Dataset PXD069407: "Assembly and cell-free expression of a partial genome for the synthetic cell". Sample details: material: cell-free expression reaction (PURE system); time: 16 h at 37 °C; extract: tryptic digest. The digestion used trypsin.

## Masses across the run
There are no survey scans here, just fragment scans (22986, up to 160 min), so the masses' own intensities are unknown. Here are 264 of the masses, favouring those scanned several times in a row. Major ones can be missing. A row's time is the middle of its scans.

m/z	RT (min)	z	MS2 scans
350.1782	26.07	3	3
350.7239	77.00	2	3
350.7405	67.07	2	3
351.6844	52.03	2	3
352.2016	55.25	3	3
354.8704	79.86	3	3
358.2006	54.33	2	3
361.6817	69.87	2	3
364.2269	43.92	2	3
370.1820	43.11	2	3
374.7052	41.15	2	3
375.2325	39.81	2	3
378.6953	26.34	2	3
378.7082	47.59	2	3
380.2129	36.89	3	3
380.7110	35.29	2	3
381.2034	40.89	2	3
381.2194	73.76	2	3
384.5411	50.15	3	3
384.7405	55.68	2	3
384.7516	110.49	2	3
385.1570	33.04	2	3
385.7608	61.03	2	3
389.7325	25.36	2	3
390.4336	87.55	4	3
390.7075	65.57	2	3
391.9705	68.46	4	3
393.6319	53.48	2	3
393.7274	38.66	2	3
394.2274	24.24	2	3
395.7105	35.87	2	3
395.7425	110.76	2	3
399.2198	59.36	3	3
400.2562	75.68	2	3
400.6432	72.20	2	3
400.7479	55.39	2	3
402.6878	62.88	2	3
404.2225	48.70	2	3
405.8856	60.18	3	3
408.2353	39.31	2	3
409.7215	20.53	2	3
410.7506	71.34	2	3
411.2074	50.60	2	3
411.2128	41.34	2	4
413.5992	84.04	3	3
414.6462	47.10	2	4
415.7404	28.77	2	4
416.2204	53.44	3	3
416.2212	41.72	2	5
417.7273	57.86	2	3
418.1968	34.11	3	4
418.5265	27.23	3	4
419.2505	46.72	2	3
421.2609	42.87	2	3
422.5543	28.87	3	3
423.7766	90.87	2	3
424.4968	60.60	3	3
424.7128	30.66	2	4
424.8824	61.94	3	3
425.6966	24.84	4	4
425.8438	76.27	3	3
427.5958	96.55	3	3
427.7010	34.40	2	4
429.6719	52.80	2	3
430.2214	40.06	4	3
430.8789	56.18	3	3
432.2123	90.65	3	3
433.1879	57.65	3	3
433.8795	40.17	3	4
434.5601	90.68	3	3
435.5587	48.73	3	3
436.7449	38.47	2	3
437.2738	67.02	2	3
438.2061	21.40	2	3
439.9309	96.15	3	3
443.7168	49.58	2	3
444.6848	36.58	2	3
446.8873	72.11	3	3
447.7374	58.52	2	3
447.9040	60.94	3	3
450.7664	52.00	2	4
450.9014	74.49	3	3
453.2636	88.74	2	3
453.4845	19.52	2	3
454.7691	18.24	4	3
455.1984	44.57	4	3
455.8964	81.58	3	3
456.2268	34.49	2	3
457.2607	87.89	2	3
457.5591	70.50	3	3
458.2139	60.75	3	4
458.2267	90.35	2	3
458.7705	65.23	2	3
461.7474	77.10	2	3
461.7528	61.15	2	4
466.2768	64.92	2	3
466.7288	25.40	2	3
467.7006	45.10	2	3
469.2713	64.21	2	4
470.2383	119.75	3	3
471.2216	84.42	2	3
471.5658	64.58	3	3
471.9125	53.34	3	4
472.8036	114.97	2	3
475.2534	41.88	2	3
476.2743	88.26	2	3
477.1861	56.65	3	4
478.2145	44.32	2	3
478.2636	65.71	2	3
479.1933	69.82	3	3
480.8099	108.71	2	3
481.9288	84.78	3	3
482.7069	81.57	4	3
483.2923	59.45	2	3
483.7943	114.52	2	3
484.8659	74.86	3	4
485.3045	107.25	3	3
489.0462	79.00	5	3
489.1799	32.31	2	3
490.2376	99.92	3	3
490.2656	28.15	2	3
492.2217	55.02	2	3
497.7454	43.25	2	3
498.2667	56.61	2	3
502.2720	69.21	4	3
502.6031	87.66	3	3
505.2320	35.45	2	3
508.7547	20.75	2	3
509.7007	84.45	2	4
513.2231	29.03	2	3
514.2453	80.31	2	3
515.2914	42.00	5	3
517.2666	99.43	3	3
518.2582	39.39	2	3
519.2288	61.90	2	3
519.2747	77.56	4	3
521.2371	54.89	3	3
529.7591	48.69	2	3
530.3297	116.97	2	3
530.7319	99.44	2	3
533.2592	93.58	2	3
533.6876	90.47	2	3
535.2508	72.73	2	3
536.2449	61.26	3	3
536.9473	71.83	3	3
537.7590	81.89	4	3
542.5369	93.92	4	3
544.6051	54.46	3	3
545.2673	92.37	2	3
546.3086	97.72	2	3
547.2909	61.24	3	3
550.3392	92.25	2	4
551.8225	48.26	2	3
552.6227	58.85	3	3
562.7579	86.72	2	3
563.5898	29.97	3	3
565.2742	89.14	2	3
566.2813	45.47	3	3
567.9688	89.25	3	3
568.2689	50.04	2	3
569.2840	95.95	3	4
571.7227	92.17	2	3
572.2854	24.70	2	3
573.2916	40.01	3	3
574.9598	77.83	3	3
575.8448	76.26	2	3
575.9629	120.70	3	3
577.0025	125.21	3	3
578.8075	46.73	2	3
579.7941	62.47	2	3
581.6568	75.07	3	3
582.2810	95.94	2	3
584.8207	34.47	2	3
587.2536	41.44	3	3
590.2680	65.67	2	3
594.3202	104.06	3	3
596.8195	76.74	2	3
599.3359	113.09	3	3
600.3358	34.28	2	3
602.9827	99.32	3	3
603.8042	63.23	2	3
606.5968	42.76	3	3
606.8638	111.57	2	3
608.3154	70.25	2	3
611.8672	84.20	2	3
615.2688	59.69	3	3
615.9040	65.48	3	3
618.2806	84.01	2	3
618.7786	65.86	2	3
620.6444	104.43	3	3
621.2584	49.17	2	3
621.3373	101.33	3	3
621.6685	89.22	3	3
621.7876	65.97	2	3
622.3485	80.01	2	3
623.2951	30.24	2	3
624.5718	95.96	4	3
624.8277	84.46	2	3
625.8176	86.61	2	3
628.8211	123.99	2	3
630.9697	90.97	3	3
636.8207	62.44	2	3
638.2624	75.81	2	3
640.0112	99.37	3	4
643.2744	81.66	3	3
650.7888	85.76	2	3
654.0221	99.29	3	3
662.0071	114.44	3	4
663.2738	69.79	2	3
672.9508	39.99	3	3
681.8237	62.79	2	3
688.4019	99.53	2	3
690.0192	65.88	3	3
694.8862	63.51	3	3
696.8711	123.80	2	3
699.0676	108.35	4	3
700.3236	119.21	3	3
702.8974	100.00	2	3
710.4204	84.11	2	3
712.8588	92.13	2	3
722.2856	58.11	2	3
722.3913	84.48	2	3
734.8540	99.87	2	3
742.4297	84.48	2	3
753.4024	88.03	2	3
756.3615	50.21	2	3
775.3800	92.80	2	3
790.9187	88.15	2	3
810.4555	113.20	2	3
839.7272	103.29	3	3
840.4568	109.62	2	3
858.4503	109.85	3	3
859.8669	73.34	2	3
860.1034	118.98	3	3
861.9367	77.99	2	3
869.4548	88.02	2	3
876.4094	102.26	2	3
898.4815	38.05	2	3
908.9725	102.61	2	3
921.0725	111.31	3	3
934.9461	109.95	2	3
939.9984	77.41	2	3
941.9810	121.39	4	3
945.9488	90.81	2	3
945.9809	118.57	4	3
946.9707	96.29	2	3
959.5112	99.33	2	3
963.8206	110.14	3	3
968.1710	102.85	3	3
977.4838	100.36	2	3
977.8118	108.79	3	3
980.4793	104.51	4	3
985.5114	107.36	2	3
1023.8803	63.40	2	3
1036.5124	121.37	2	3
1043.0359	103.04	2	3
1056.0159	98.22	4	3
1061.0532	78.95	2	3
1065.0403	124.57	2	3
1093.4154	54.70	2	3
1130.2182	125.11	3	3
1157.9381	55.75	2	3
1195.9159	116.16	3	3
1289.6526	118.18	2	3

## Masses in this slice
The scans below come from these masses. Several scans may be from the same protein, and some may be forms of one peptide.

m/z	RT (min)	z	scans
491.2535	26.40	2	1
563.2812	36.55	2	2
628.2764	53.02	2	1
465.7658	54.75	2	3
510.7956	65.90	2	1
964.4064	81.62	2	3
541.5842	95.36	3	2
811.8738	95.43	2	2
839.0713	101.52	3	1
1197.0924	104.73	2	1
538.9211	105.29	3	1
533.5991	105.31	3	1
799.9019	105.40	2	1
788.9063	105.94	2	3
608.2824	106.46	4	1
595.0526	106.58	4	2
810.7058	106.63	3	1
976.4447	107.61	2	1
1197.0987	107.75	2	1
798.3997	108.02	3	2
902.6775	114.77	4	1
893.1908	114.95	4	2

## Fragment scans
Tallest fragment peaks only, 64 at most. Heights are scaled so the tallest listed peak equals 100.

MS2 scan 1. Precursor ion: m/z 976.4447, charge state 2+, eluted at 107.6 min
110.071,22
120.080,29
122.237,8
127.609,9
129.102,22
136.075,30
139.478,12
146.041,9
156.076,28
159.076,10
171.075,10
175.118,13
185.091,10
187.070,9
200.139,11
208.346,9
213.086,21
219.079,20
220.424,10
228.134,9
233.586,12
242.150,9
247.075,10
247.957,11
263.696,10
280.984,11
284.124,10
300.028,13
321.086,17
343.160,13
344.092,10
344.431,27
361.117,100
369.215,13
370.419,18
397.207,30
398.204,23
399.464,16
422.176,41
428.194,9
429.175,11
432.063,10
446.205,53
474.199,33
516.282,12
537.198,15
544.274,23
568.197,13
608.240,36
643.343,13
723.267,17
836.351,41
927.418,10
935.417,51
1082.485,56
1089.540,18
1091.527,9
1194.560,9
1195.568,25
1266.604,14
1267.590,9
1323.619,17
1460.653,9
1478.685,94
Possible identities:
1. DMGGLPDALFVIDADHEH	firm
Peak identities: 156.076 = y1 | 422.176 = y3 | 537.198 = y4 | 608.240 = y5 | 723.267 = y6 | 836.351 = y7 | 935.417 = y8 | 1082.485 = y9 | 1195.568 = y10 | 1266.604 = y11 | 1478.685 = y13 | 247.075 = b2 | 361.117 = b4 | 474.199 = b5 | 219.079 = a2 | 446.205 = a5 | 159.076 = internal-DA-CO | 185.091 = internal-PD-CO | 187.070 = internal-DA | 213.086 = internal-PD | 228.134 = internal-GGL | 284.124 = internal-PDA | 397.207 = internal-LPDA | 544.274 = internal-PDALF | 643.343 = internal-PDALFV | 110.071 = immonium H | 120.080 = immonium F

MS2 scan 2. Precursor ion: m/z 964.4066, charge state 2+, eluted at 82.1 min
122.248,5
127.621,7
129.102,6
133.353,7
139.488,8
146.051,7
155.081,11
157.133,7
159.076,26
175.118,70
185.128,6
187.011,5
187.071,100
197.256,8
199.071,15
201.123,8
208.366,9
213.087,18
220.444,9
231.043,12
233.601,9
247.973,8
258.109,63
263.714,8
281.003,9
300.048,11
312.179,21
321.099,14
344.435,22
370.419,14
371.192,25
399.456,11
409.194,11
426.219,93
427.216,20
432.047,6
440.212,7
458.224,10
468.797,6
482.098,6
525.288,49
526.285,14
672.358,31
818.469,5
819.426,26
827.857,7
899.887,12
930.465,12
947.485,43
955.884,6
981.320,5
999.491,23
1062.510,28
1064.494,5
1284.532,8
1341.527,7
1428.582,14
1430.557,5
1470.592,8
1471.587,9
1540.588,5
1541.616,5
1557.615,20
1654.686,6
Possible identities:
1. DAALSC[Glutathione]DQFFVNHR	good
Peak identities: 175.118 = y1 | 312.179 = y2 | 426.219 = y3 | 525.288 = y4 | 672.358 = y5 | 819.426 = y6 | 947.485 = y7 | 1062.510 = y8 | 1470.592 = y9 | 1557.615 = y10 | 187.071 = b2 | 258.109 = b3 | 371.192 = b4 | 458.224 = b5 | 981.320 = b7 | 409.194 = y3-NH3 | 930.465 = y7-NH3 | 1540.588 = y10-NH3 | 440.212 = b5-H2O | 159.076 = a2 | 955.884 = precursor-NH3²⁺ | 157.133 = internal-AL-CO | 185.128 = internal-AL | 201.123 = internal-LS | 1471.587 = y9+i

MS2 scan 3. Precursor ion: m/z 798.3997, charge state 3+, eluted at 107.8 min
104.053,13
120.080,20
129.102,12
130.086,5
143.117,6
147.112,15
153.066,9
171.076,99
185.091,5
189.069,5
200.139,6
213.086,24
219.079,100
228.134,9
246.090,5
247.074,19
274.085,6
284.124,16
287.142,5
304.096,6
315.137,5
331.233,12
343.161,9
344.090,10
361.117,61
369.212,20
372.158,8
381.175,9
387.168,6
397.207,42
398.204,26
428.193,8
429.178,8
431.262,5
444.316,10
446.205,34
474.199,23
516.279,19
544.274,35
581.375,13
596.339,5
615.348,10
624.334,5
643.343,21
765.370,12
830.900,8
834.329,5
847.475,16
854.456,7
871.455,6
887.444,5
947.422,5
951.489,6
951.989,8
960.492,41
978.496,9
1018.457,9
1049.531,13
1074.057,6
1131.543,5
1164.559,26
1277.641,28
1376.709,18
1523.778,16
Possible identities:
1. DMGGLPDALFVIDADH[Oxidation]EHIAIK	speculative
Peak identities: 147.112 = y1 | 331.233 = y3 | 444.316 = y4 | 581.375 = y5 | 978.496 = y8 | 1049.531 = y9 | 1164.559 = y10 | 1277.641 = y11 | 1376.709 = y12 | 1523.778 = y13 | 854.456 = y15²⁺ | 960.492 = y17²⁺ | 1074.057 = y20²⁺ | 247.074 = b2 | 304.096 = b3 | 361.117 = b4 | 474.199 = b5 | 129.102 = y1-H2O | 130.086 = y1-NH3 | 951.489 = y17-H2O²⁺ | 219.079 = a2 | 446.205 = a5 | 185.091 = internal-PD-CO | 189.069 = internal-MG | 213.086 = internal-PD | 228.134 = internal-GGL | 246.090 = internal-MGG | 284.124 = internal-PDA | 397.207 = internal-LPDA | 431.262 = internal-ALFV | 544.274 = internal-PDALF | 643.343 = internal-PDALFV | 104.053 = immonium M | 120.080 = immonium F | 951.989 = y17-H2O²⁺+i

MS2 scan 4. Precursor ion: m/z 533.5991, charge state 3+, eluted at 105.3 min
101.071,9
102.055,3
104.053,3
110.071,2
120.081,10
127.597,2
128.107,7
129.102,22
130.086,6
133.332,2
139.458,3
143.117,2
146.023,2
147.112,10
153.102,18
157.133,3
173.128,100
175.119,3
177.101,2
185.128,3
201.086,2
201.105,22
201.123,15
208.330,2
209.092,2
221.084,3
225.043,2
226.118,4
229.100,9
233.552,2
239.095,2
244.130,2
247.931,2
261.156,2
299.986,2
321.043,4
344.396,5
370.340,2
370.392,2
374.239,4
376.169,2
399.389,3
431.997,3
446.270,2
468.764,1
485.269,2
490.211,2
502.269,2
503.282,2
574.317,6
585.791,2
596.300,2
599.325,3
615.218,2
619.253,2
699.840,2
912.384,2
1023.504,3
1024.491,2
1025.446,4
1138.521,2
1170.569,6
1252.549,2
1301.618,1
Possible identities:
1. TVPMFNEALAELNK and a sodium ion in place of a proton (+21.982 Da), position not fixed by the fragments	good
Peak identities: 147.112 = y1 | 261.156 = y2 | 374.239 = y3 | 503.282 = y4 | 574.317 = y5 | 1023.504 = y9 | 1170.569 = y10 | 585.791 = y10²⁺ | 1301.618 = y11 | 699.840 = y12²⁺ | 201.123 = b2 | 912.384 = b8 | 129.102 = y1-H2O | 130.086 = y1-NH3 | 244.130 = y2-NH3 | 485.269 = y4-H2O | 173.128 = a2 | 157.133 = internal-AL-CO | 185.128 = internal-AL | 201.086 = internal-AE | 201.105 = internal-PM-CO | 229.100 = internal-PM | 376.169 = internal-PMF | 490.211 = internal-PMFN | 102.055 = immonium E | 104.053 = immonium M | 120.081 = immonium F

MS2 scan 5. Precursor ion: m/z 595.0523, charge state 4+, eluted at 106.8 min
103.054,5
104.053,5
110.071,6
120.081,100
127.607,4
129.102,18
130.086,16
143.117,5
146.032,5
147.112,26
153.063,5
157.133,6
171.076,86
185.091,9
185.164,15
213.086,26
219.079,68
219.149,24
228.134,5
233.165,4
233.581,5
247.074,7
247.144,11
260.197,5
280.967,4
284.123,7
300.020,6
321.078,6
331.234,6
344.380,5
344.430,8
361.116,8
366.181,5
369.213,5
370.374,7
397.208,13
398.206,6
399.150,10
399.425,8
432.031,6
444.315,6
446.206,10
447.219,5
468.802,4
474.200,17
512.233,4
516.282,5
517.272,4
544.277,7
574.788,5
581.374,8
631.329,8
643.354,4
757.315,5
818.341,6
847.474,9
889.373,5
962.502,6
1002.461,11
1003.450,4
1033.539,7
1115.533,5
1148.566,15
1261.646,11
Compared with scan 1, this peptide measures about 425.31 Da heavier. Recurring here: that scan's b2, b4 and b5. Shifted by that mass: scan 1's y1 to 581.374 (y5 here), y3 to 847.474 (y7 here), y4 to 962.502 (y8 here), y5 to 1033.539 (y9 here), y6 to 1148.566 (y10 here).
Possible identities:
1. DMGGLPDALFVIDADHEHIAIK	firm
Peak identities: 147.112 = y1 | 260.197 = y2 | 331.234 = y3 | 444.315 = y4 | 581.374 = y5 | 847.474 = y7 | 962.502 = y8 | 1033.539 = y9 | 517.272 = y9²⁺ | 1148.566 = y10 | 574.788 = y10²⁺ | 1261.646 = y11 | 631.329 = y11²⁺ | 247.074 = b2 | 361.116 = b4 | 474.200 = b5 | 757.315 = b8 | 129.102 = y1-H2O | 130.086 = y1-NH3 | 219.079 = a2 | 446.206 = a5 | 185.091 = internal-PD-CO | 213.086 = internal-PD | 219.149 = internal-FV-CO | 228.134 = internal-GGL | 247.144 = internal-FV | 284.123 = internal-PDA | 397.208 = internal-LPDA | 447.219 = internal-DALF | 544.277 = internal-PDALF | 104.053 = immonium M | 110.071 = immonium H | 120.081 = immonium F

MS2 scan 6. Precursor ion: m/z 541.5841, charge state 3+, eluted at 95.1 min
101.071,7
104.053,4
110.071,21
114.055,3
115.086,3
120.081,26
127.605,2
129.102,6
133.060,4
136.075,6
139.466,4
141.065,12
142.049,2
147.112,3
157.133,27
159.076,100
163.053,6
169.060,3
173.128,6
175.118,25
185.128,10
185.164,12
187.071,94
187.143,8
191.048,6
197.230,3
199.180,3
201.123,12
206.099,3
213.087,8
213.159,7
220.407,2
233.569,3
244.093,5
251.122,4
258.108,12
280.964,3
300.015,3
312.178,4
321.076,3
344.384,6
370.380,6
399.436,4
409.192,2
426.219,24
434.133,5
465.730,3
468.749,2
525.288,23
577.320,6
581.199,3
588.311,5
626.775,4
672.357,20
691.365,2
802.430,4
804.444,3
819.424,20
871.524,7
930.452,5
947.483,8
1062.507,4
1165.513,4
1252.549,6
Against scan 2, the neutral mass is about 305.07 Da lighter. Recurring here: scan 2's y1, y2, y3, y4, y5, y6, y7 and y8. Shifted by that mass: that scan's y9 to 1165.513, y10 to 1252.549.
Possible identities:
1. DAALSCDQFFVNHR	firm
Peak identities: 175.118 = y1 | 312.178 = y2 | 426.219 = y3 | 525.288 = y4 | 672.357 = y5 | 819.424 = y6 | 947.483 = y7 | 1062.507 = y8 | 1165.513 = y9 | 1252.549 = y10 | 626.775 = y10²⁺ | 187.071 = b2 | 258.108 = b3 | 409.192 = y3-NH3 | 930.452 = y7-NH3 | 465.730 = y7-NH3²⁺ | 169.060 = b2-H2O | 159.076 = a2 | 157.133 = internal-AL-CO | 163.053 = internal-SC-CO | 173.128 = internal-LS-CO | 185.128 = internal-AL | 191.048 = internal-SC | 201.123 = internal-LS | 244.093 = internal-DQ | 434.133 = internal-SCDQ | 101.071 = immonium Q | 110.071 = immonium H | 120.081 = immonium F

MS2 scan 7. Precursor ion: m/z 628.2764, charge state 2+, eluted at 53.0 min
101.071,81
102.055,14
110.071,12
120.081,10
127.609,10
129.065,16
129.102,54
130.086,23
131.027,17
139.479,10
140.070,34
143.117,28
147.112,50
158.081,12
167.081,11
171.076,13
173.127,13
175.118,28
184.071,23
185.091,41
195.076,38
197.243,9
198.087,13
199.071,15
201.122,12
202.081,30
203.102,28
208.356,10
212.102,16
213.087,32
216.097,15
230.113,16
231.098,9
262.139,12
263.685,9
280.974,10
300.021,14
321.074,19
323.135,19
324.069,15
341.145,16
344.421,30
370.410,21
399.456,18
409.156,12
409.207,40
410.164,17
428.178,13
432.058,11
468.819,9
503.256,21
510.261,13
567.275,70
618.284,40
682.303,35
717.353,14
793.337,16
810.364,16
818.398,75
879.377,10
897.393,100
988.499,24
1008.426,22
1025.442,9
Possible identities:
1. ETQSQDGTFDK	firm
Peak identities: 147.112 = y1 | 262.139 = y2 | 409.207 = y3 | 510.261 = y4 | 567.275 = y5 | 682.303 = y6 | 810.364 = y7 | 897.393 = y8 | 1025.442 = y9 | 231.098 = b2 | 129.102 = y1-H2O | 130.086 = y1-NH3 | 793.337 = y7-NH3 | 879.377 = y8-H2O | 1008.426 = y9-NH3 | 213.087 = b2-H2O | 341.145 = b3-H2O | 428.178 = b4-H2O | 102.055 = a1 | 203.102 = a2 | 101.071 = immonium Q | 120.081 = immonium F

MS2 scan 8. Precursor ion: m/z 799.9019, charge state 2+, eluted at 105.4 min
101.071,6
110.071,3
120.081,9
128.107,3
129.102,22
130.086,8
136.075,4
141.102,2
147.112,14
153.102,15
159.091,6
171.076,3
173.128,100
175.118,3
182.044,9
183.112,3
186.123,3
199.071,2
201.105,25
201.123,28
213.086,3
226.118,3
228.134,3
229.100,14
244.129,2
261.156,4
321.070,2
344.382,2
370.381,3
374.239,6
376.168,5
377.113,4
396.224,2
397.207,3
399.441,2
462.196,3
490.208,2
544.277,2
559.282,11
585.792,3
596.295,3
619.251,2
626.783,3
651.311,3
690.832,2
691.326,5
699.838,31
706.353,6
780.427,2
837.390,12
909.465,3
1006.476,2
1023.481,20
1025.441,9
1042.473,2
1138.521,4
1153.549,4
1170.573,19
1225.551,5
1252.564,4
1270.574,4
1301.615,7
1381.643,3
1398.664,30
Same neutral mass as scan 4, at another charge and at about the same time. A modification may sit on another residue here, which would move the fragments between the two sites. Recurring here: that scan's b2, y1, y2, y3, y10, y10²⁺, y11 and y12²⁺.
Possible identities:
1. TVPMFNEALAELNK + a sodium ion in place of a proton (+21.982 Da) (site open)	good
Peak identities: 147.112 = y1 | 261.156 = y2 | 374.239 = y3 | 596.295 = y5 | 780.427 = y7 | 909.465 = y8 | 1170.573 = y10 | 585.792 = y10²⁺ | 1301.615 = y11 | 651.311 = y11²⁺ | 1398.664 = y12 | 699.838 = y12²⁺ | 201.123 = b2 | 1225.551 = b11 | 129.102 = y1-H2O | 130.086 = y1-NH3 | 244.129 = y2-NH3 | 1006.476 = y9-NH3 | 1153.549 = y10-NH3 | 1381.643 = y12-NH3 | 690.832 = y12-H2O²⁺ | 691.326 = y12-NH3²⁺ | 183.112 = b2-H2O | 173.128 = a2 | 201.105 = internal-PM-CO | 228.134 = internal-LN | 229.100 = internal-PM | 376.168 = internal-PMF | 462.196 = internal-FNEA | 490.208 = internal-PMFN | 619.251 = internal-PMFNE | 120.081 = immonium F

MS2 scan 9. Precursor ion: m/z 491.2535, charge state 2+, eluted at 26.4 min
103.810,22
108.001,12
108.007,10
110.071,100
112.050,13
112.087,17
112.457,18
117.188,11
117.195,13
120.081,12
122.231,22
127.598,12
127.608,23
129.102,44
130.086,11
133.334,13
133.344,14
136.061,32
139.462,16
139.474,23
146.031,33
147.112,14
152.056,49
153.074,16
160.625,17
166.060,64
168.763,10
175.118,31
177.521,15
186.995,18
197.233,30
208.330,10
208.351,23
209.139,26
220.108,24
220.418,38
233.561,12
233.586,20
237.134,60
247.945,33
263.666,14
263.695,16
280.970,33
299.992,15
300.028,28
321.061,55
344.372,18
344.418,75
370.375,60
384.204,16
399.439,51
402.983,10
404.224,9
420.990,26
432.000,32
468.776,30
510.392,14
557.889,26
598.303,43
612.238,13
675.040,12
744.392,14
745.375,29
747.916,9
Possible identities:
1. VHFGHQTR	tentative
Peak identities: 175.118 = y1 | 404.224 = y3 | 598.303 = y5 | 745.375 = y6 | 237.134 = b2 | 384.204 = b3 | 209.139 = a2 | 110.071 = immonium H | 112.087 = immonium R-NH3 | 120.081 = immonium F

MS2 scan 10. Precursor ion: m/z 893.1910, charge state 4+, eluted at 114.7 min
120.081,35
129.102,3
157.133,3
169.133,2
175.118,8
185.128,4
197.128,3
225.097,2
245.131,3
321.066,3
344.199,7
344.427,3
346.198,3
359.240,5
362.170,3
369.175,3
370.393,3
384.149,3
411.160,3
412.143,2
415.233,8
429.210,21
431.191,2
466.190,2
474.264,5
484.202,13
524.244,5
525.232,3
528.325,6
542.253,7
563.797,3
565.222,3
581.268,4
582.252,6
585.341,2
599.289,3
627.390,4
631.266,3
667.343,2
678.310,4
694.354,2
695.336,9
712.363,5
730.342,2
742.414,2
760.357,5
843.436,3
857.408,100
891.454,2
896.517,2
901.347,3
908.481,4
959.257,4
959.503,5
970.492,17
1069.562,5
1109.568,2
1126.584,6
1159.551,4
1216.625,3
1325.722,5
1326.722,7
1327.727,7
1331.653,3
Possible identities:
1. EANNLGIPVFAIVDTNSDPDGVDFVIPGNDDAIR	good
Peak identities: 175.118 = y1 | 359.240 = y3 | 474.264 = y4 | 760.357 = y7 | 857.408 = y8 | 429.210 = y8²⁺ | 970.492 = y9 | 1069.562 = y10 | 1216.625 = y11 | 1331.653 = y12 | 542.253 = b5 | 712.363 = b7 | 908.481 = b9 | 1126.584 = b11 | 411.160 = b4-H2O | 412.143 = b4-NH3 | 524.244 = b5-H2O | 525.232 = b5-NH3 | 581.268 = b6-H2O | 582.252 = b6-NH3 | 694.354 = b7-H2O | 695.336 = b7-NH3 | 891.454 = b9-NH3 | 1109.568 = b11-NH3 | 157.133 = internal-AI-CO | 169.133 = internal-PV-CO | 185.128 = internal-AI | 197.128 = internal-PV | 362.170 = internal-VDF | 369.175 = internal-PDGV | 384.149 = internal-PGND | 415.233 = internal-PVFA | 484.202 = internal-PDGVD | 631.266 = internal-PDGVDF | 120.081 = immonium F

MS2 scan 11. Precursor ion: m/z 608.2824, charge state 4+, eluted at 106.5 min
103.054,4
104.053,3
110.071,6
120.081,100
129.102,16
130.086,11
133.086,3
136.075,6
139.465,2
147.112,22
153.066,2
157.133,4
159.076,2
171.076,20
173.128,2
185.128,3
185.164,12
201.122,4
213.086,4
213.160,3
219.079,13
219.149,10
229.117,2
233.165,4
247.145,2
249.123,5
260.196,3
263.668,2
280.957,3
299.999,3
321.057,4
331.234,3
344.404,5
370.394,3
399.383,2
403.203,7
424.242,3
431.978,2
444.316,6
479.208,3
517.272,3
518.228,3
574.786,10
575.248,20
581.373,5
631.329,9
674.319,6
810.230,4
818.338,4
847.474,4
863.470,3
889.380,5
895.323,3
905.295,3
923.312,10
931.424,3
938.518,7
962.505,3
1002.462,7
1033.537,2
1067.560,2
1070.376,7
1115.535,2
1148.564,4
Relative to scan 5, this peptide measures about 52.92 Da heavier. Shared peaks include scan 5's y5, y7, y8, y9, y9²⁺, y10, y10²⁺ and y11²⁺. Moved by the same mass: scan 5's b8 to 810.230.
Possible identities:
1. DMGGLPDALFVIDADHEHIAIK + an iron(III) ion in place of three protons (+52.911 Da) (site open)	good
Peak identities: 147.112 = y1 | 260.196 = y2 | 331.234 = y3 | 444.316 = y4 | 581.373 = y5 | 847.474 = y7 | 424.242 = y7²⁺ | 962.505 = y8 | 1033.537 = y9 | 517.272 = y9²⁺ | 1148.564 = y10 | 574.786 = y10²⁺ | 631.329 = y11²⁺ | 810.230 = b8 | 923.312 = b9 | 1070.376 = b10 | 129.102 = y1-H2O | 130.086 = y1-NH3 | 905.295 = b9-H2O | 219.079 = a2 | 157.133 = internal-AL-CO | 185.128 = internal-AL | 185.164 = internal-VI-CO | 201.122 = internal-ID-CO | 213.160 = internal-VI | 219.149 = internal-FV-CO | 229.117 = internal-ID | 247.145 = internal-FV | 104.053 = immonium M | 110.071 = immonium H | 120.081 = immonium F

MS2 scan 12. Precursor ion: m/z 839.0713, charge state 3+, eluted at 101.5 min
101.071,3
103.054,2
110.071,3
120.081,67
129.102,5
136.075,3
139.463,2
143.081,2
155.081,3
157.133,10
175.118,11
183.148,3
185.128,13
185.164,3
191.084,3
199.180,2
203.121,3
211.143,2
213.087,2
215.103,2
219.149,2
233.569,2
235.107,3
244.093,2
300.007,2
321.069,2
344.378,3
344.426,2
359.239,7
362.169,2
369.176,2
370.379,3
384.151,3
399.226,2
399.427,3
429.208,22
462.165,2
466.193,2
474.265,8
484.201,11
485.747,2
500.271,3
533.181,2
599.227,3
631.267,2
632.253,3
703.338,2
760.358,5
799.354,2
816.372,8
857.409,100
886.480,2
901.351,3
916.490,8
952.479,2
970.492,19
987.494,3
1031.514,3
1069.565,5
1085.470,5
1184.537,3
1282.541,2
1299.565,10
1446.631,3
Compared with scan 10, this peptide measures about 1054.54 Da lighter. Shared peaks include scan 10's y1, y3, y4, y7, y8, y8²⁺, y9 and y10.
Possible identities:
1. AIVDTNSDPDGVDFVIPGNDDAIR	firm
Peak identities: 175.118 = y1 | 359.239 = y3 | 474.265 = y4 | 703.338 = y6 | 760.358 = y7 | 857.409 = y8 | 429.208 = y8²⁺ | 970.492 = y9 | 485.747 = y9²⁺ | 1069.565 = y10 | 185.128 = b2 | 399.226 = b4 | 500.271 = b5 | 816.372 = b8 | 1085.470 = b11 | 1184.537 = b12 | 1299.565 = b13 | 1446.631 = b14 | 952.479 = y9-H2O | 799.354 = b8-NH3 | 1282.541 = b13-NH3 | 157.133 = a2 | 155.081 = internal-PG | 183.148 = internal-IP-CO | 211.143 = internal-IP | 213.087 = internal-DP | 215.103 = internal-VD | 362.169 = internal-VDF | 369.176 = internal-PDGV | 384.151 = internal-PGND | 484.201 = internal-PDGVD | 631.267 = internal-PDGVDF | 120.081 = immonium F

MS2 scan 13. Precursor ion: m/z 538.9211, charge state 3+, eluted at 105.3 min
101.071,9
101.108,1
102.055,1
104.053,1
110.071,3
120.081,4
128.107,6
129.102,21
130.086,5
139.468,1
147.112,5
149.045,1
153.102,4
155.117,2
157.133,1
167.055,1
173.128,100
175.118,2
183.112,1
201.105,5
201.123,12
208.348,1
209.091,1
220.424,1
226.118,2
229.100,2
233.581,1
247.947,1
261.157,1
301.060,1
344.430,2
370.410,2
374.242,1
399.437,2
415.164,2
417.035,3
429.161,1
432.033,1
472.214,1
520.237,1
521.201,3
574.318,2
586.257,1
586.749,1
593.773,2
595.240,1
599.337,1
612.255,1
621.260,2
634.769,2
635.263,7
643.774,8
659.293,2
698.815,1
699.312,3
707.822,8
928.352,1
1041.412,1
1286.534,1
Compared with scan 8, this peptide measures about 15.95 Da heavier. Shared peaks include scan 8's b2, y1, y2 and y3. Shifted by that mass, divided by the ion's charge: scan 8's y10²⁺ to 593.773, y11²⁺ to 659.293, y12²⁺ to 707.822.
Possible identities:
1. TVPMFNEALAELNK plus a calcium ion in place of two protons (+37.947 Da), site not determined	good
Peak identities: 147.112 = y1 | 261.157 = y2 | 374.242 = y3 | 574.318 = y5 | 520.237 = y9²⁺ | 593.773 = y10²⁺ | 659.293 = y11²⁺ | 707.822 = y12²⁺ | 472.214 = y12³⁺ | 201.123 = b2 | 928.352 = b8 | 129.102 = y1-H2O | 130.086 = y1-NH3 | 698.815 = y12-H2O²⁺ | 699.312 = y12-NH3²⁺ | 183.112 = b2-H2O | 173.128 = a2 | 201.105 = internal-PM-CO | 229.100 = internal-PM | 101.108 = immonium K | 102.055 = immonium E | 104.053 = immonium M | 120.081 = immonium F

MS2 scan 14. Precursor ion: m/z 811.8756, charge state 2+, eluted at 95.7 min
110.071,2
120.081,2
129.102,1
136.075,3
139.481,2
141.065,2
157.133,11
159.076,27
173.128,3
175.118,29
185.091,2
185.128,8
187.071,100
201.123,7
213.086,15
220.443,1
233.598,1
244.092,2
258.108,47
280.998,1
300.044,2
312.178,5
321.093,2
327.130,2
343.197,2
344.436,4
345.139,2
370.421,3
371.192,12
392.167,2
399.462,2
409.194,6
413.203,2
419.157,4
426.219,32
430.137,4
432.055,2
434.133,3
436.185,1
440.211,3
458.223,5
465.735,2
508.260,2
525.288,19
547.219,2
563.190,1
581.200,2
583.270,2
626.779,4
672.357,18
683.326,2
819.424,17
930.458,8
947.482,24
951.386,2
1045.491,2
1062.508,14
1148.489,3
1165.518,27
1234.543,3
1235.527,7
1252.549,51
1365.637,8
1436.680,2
The same neutral mass as scan 6, at another charge. The peaks in common include scan 6's y4, y5, y6, y7, y8, y9, y10 and y10²⁺.
Possible identities:
1. DAALSCDQFFVNHR	firm
Peak identities: 175.118 = y1 | 312.178 = y2 | 426.219 = y3 | 525.288 = y4 | 672.357 = y5 | 819.424 = y6 | 947.482 = y7 | 1062.508 = y8 | 1165.518 = y9 | 1252.549 = y10 | 626.779 = y10²⁺ | 1365.637 = y11 | 683.326 = y11²⁺ | 1436.680 = y12 | 187.071 = b2 | 258.108 = b3 | 371.192 = b4 | 458.223 = b5 | 951.386 = b9 | 409.194 = y3-NH3 | 508.260 = y4-NH3 | 930.458 = y7-NH3 | 465.735 = y7-NH3²⁺ | 1045.491 = y8-NH3 | 1148.489 = y9-NH3 | 1234.543 = y10-H2O | 1235.527 = y10-NH3 | 440.211 = b5-H2O | 159.076 = a2 | 343.197 = a4 | 157.133 = internal-AL-CO | 173.128 = internal-LS-CO | 185.128 = internal-AL | 201.123 = internal-LS | 244.092 = internal-DQ | 419.157 = internal-LSCD | 434.133 = internal-SCDQ | 110.071 = immonium H | 120.081 = immonium F

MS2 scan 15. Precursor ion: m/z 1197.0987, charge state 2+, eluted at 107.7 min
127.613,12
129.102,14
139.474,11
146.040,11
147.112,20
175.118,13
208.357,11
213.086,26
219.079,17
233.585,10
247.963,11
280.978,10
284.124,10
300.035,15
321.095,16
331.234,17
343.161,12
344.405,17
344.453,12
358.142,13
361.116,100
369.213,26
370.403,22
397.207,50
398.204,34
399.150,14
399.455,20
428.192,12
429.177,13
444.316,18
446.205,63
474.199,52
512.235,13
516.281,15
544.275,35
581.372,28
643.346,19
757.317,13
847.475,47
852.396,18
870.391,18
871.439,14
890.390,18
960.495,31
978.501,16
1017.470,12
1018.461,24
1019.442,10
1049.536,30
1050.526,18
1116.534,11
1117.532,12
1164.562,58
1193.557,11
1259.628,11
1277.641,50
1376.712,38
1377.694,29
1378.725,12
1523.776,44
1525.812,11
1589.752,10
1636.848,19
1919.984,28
Possible identities: unidentified

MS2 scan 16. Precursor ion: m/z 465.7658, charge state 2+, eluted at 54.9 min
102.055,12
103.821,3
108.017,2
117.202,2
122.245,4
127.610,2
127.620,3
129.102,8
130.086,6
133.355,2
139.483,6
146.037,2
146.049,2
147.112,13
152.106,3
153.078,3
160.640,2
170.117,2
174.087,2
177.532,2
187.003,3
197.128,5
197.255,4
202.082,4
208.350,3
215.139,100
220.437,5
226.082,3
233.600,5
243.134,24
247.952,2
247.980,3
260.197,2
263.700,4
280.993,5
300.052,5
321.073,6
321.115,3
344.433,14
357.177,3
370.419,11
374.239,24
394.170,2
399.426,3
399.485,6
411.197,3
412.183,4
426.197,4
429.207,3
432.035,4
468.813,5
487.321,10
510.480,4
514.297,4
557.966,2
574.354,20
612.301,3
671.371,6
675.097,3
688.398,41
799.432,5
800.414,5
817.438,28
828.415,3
Possible identities:
1. LENSLGGIK	firm
Peak identities: 147.112 = y1 | 260.197 = y2 | 374.239 = y4 | 487.321 = y5 | 574.354 = y6 | 688.398 = y7 | 817.438 = y8 | 243.134 = b2 | 357.177 = b3 | 129.102 = y1-H2O | 130.086 = y1-NH3 | 671.371 = y7-NH3 | 799.432 = y8-H2O | 800.414 = y8-NH3 | 426.197 = b4-H2O | 215.139 = a2 | 174.087 = internal-NS-CO | 202.082 = internal-NS | 102.055 = immonium E

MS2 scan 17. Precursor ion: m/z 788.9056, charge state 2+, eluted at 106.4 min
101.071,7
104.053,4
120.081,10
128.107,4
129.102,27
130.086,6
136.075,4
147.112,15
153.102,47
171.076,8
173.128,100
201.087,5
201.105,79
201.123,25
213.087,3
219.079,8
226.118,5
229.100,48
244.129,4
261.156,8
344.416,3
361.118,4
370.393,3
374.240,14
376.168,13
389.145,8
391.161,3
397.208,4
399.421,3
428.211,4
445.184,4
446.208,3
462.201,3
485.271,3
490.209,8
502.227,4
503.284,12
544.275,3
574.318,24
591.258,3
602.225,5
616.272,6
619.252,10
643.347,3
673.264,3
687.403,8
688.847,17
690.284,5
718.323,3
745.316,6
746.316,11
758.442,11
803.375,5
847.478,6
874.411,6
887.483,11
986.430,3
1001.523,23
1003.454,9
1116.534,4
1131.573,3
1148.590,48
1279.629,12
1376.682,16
Against scan 4, the neutral mass is about 21.98 Da lighter. Shared peaks include scan 4's b2, y1, y2, y3, y4 and y5. Moved by the same mass, divided by the ion's charge: that scan's y9 to 1001.523, y10 to 1148.590, y11 to 1279.629, y12²⁺ to 688.847.
Possible identities:
1. TVPMFNEALAELNK	firm
Peak identities: 147.112 = y1 | 261.156 = y2 | 374.240 = y3 | 503.284 = y4 | 574.318 = y5 | 687.403 = y6 | 758.442 = y7 | 887.483 = y8 | 1001.523 = y9 | 1148.590 = y10 | 1279.629 = y11 | 1376.682 = y12 | 688.847 = y12²⁺ | 201.123 = b2 | 129.102 = y1-H2O | 130.086 = y1-NH3 | 244.129 = y2-NH3 | 485.271 = y4-H2O | 1131.573 = y10-NH3 | 173.128 = a2 | 201.087 = internal-EA | 201.105 = internal-PM-CO | 229.100 = internal-PM | 376.168 = internal-PMF | 391.161 = internal-FNE | 428.211 = internal-NEAL | 462.201 = internal-FNEA | 490.209 = internal-PMFN | 619.252 = internal-PMFNE | 104.053 = immonium M | 120.081 = immonium F

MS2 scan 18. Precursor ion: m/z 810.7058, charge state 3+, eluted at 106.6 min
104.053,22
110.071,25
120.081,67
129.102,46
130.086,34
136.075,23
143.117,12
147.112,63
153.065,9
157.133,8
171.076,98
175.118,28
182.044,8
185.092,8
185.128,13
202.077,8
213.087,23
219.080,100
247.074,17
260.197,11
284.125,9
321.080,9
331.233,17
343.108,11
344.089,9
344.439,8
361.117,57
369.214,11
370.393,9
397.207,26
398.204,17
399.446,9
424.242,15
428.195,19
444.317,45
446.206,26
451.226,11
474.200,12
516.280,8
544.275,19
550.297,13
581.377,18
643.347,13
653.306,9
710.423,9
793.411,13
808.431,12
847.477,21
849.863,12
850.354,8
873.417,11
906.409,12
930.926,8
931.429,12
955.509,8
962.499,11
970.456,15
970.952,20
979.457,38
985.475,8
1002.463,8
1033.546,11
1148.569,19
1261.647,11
The same neutral mass as scan 11, in a different charge state and at about the same time. The peaks in common include that scan's y3, y4, y5, y7, y7²⁺, y8, y9 and y10.
Possible identities:
1. DMGGLPDALFVIDADHEHIAIK, carrying an iron(III) ion in place of three protons (+52.911 Da) at an undetermined site	good
Peak identities: 147.112 = y1 | 260.197 = y2 | 331.233 = y3 | 444.317 = y4 | 581.377 = y5 | 710.423 = y6 | 847.477 = y7 | 424.242 = y7²⁺ | 962.499 = y8 | 1033.546 = y9 | 1148.569 = y10 | 1261.647 = y11 | 247.074 = b2 | 361.117 = b4 | 474.200 = b5 | 129.102 = y1-H2O | 130.086 = y1-NH3 | 343.108 = b4-H2O | 219.080 = a2 | 446.206 = a5 | 157.133 = internal-AL-CO | 185.128 = internal-AL | 451.226 = internal-EHIA | 104.053 = immonium M | 110.071 = immonium H | 120.081 = immonium F

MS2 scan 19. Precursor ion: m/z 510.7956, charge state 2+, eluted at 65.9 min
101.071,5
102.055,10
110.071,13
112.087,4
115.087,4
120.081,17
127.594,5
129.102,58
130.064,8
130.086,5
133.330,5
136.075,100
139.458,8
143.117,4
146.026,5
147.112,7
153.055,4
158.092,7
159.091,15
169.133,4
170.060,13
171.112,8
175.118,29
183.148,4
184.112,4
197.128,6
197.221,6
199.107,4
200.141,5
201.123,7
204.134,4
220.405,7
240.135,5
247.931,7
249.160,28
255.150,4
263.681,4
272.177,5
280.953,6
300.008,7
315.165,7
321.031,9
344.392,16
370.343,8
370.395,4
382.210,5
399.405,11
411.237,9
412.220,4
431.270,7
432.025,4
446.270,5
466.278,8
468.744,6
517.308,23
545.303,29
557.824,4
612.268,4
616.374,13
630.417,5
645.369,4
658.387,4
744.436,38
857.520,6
Possible identities:
1. YLQAIEKR	good
Peak identities: 175.118 = y1 | 616.374 = y5 | 744.436 = y6 | 857.520 = y7 | 158.092 = y1-NH3 | 249.160 = a2 | 101.071 = immonium Q | 102.055 = immonium E | 112.087 = immonium R-NH3 | 136.075 = immonium Y

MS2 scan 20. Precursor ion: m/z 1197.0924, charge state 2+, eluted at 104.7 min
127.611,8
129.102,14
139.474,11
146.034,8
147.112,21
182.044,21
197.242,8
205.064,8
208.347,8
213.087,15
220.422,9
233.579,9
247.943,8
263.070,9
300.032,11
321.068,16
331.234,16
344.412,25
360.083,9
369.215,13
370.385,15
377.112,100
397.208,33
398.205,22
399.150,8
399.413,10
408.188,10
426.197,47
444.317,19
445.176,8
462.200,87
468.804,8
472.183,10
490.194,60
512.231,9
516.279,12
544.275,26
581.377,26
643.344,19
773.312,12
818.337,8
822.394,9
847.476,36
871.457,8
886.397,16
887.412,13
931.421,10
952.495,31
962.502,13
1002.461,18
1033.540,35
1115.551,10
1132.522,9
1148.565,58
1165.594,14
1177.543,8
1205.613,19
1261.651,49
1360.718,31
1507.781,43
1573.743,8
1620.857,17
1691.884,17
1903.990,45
Against scan 5, the neutral mass is about 15.99 Da heavier. Shared peaks include scan 5's y3, y4, y5, y7, y8, y9, y10 and y11. Shifted by that mass: scan 5's b2 to 263.070, b4 to 377.112, b5 to 490.194, b8 to 773.312.
Possible identities:
1. DM[Oxidation]GGLPDALFVIDADHEHIAIK	firm
Peak identities: 147.112 = y1 | 331.234 = y3 | 444.317 = y4 | 581.377 = y5 | 847.476 = y7 | 962.502 = y8 | 1033.540 = y9 | 1148.565 = y10 | 1261.651 = y11 | 1360.718 = y12 | 1507.781 = y13 | 1620.857 = y14 | 1691.884 = y15 | 1903.990 = y17 | 952.495 = y17²⁺ | 263.070 = b2 | 377.112 = b4 | 490.194 = b5 | 773.312 = b8 | 886.397 = b9 | 1132.522 = b11 | 129.102 = y1-H2O | 426.197 = b5-CH4SO | 472.183 = b5-H2O | 822.394 = b9-CH4SO | 462.200 = a5 | 205.064 = internal-M[Oxidation]G | 213.087 = internal-PD | 397.208 = internal-LPDA | 544.275 = internal-PDALF | 643.344 = internal-PDALFV

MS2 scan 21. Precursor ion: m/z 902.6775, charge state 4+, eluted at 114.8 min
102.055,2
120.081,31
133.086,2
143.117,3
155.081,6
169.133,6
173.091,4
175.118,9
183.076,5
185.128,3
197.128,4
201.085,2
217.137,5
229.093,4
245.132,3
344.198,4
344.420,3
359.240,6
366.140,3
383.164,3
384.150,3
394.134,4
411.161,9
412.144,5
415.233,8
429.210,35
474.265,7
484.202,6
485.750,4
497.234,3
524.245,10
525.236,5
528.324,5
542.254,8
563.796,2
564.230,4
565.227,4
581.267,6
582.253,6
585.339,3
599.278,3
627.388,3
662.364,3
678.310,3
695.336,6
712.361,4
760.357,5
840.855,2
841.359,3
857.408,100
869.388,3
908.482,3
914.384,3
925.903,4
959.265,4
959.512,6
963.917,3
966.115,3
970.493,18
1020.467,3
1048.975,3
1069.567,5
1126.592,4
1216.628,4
Possible identities:
1. EANNLGIPVFAIVDTNSDPDGVDFVIPGNDDAIR, carrying a calcium ion in place of two protons (+37.947 Da) at an undetermined site	tentative
Peak identities: 175.118 = y1 | 359.240 = y3 | 474.265 = y4 | 760.357 = y7 | 857.408 = y8 | 429.210 = y8²⁺ | 970.493 = y9 | 485.750 = y9²⁺ | 1069.567 = y10 | 1216.628 = y11 | 869.388 = y16²⁺ | 201.085 = b2 | 542.254 = b5 | 599.278 = b6 | 712.361 = b7 | 908.482 = b9 | 1126.592 = b11 | 183.076 = b2-H2O | 411.161 = b4-H2O | 412.144 = b4-NH3 | 524.245 = b5-H2O | 525.236 = b5-NH3 | 581.267 = b6-H2O | 582.253 = b6-NH3 | 695.336 = b7-NH3 | 102.055 = a1 | 173.091 = a2 | 155.081 = internal-PG | 169.133 = internal-PV-CO | 185.128 = internal-AI | 197.128 = internal-PV | 229.093 = internal-NN | 344.198 = internal-PVF | 384.150 = internal-PGND | 415.233 = internal-PVFA | 627.388 = internal-PVFAIV | 120.081 = immonium F

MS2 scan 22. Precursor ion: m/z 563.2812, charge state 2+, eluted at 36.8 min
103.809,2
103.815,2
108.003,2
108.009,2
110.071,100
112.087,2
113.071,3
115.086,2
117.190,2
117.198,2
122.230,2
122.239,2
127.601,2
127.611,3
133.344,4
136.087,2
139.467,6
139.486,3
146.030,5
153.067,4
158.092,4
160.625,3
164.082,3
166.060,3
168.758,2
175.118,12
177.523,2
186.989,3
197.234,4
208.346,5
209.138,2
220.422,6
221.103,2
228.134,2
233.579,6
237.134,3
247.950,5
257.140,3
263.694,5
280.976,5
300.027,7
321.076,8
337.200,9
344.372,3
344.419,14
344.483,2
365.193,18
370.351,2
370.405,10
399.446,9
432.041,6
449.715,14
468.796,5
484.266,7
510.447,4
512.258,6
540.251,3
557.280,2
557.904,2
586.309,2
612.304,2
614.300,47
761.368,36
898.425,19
Possible identities:
1. AGVHFGH[Oxidation]QTR	fair
Peak identities: 175.118 = y1 | 557.280 = y4 | 614.300 = y5 | 761.368 = y6 | 898.425 = y7 | 449.715 = y7²⁺ | 228.134 = b3 | 365.193 = b4 | 512.258 = b5 | 158.092 = y1-NH3 | 540.251 = y4-NH3 | 337.200 = a4 | 484.266 = a5 | 209.138 = internal-VH-CO | 237.134 = internal-VH | 110.071 = immonium H | 112.087 = immonium R-NH3

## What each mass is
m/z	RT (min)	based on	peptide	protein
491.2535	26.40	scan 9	VHFGHQTR (only a guess)	rpsB, if the peptide is right
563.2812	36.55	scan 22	AGVHFGH[Oxidation]QTR (uncertain)	rpsB, if the peptide is right
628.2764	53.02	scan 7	ETQSQDGTFDK	rpsB
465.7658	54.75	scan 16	LENSLGGIK	rpsB
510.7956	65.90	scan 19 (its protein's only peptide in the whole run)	YLQAIEKR	hrpA (rests on one peptide)
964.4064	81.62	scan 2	DAALSC[Glutathione]DQFFVNHR	rpsB
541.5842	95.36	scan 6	DAALSCDQFFVNHR	rpsB
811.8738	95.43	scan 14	DAALSCDQFFVNHR	rpsB
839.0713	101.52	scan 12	AIVDTNSDPDGVDFVIPGNDDAIR	rpsB
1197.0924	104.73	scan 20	DM[Oxidation]GGLPDALFVIDADHEHIAIK	rpsB
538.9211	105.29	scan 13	TVPMFNEALAELNK with a calcium ion in place of two protons (+37.947 Da); the site is not settled	rpsB
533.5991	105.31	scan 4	TVPMFNEALAELNK with a sodium ion in place of a proton (+21.982 Da); the site is not settled	rpsB
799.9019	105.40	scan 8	TVPMFNEALAELNK, carrying a sodium ion in place of a proton (+21.982 Da) at an undetermined site	rpsB
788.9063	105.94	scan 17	TVPMFNEALAELNK	rpsB
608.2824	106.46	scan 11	DMGGLPDALFVIDADHEHIAIK + an iron(III) ion in place of three protons (+52.911 Da) (site open)	rpsB
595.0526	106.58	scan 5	DMGGLPDALFVIDADHEHIAIK	rpsB
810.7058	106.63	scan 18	DMGGLPDALFVIDADHEHIAIK with an iron(III) ion in place of three protons (+52.911 Da) (unlocalised)	rpsB
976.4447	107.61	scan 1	DMGGLPDALFVIDADHEH	rpsB
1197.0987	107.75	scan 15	unlabelled	-
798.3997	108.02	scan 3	DMGGLPDALFVIDADH[Oxidation]EHIAIK (only a guess)	rpsB, if the peptide is right
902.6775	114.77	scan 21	EANNLGIPVFAIVDTNSDPDGVDFVIPGNDDAIR and a calcium ion in place of two protons (+37.947 Da), position not fixed by the fragments (only a guess)	rpsB, if the peptide is right
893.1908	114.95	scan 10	EANNLGIPVFAIVDTNSDPDGVDFVIPGNDDAIR	rpsB

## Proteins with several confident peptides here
- Scans 1, 2, 4, 5, 6, 7, 8, 10, 11, 12, 13, 14, 16, 17, 18 and 20: 8 peptides of Small ribosomal subunit protein uS2 (rpsB, P0A7V2, Escherichia coli). These scans cover residues 46-59, 82-95, 118-128 and 144-208 of its 241 residues. Scans 3, 9, 21 and 22 may belong here too.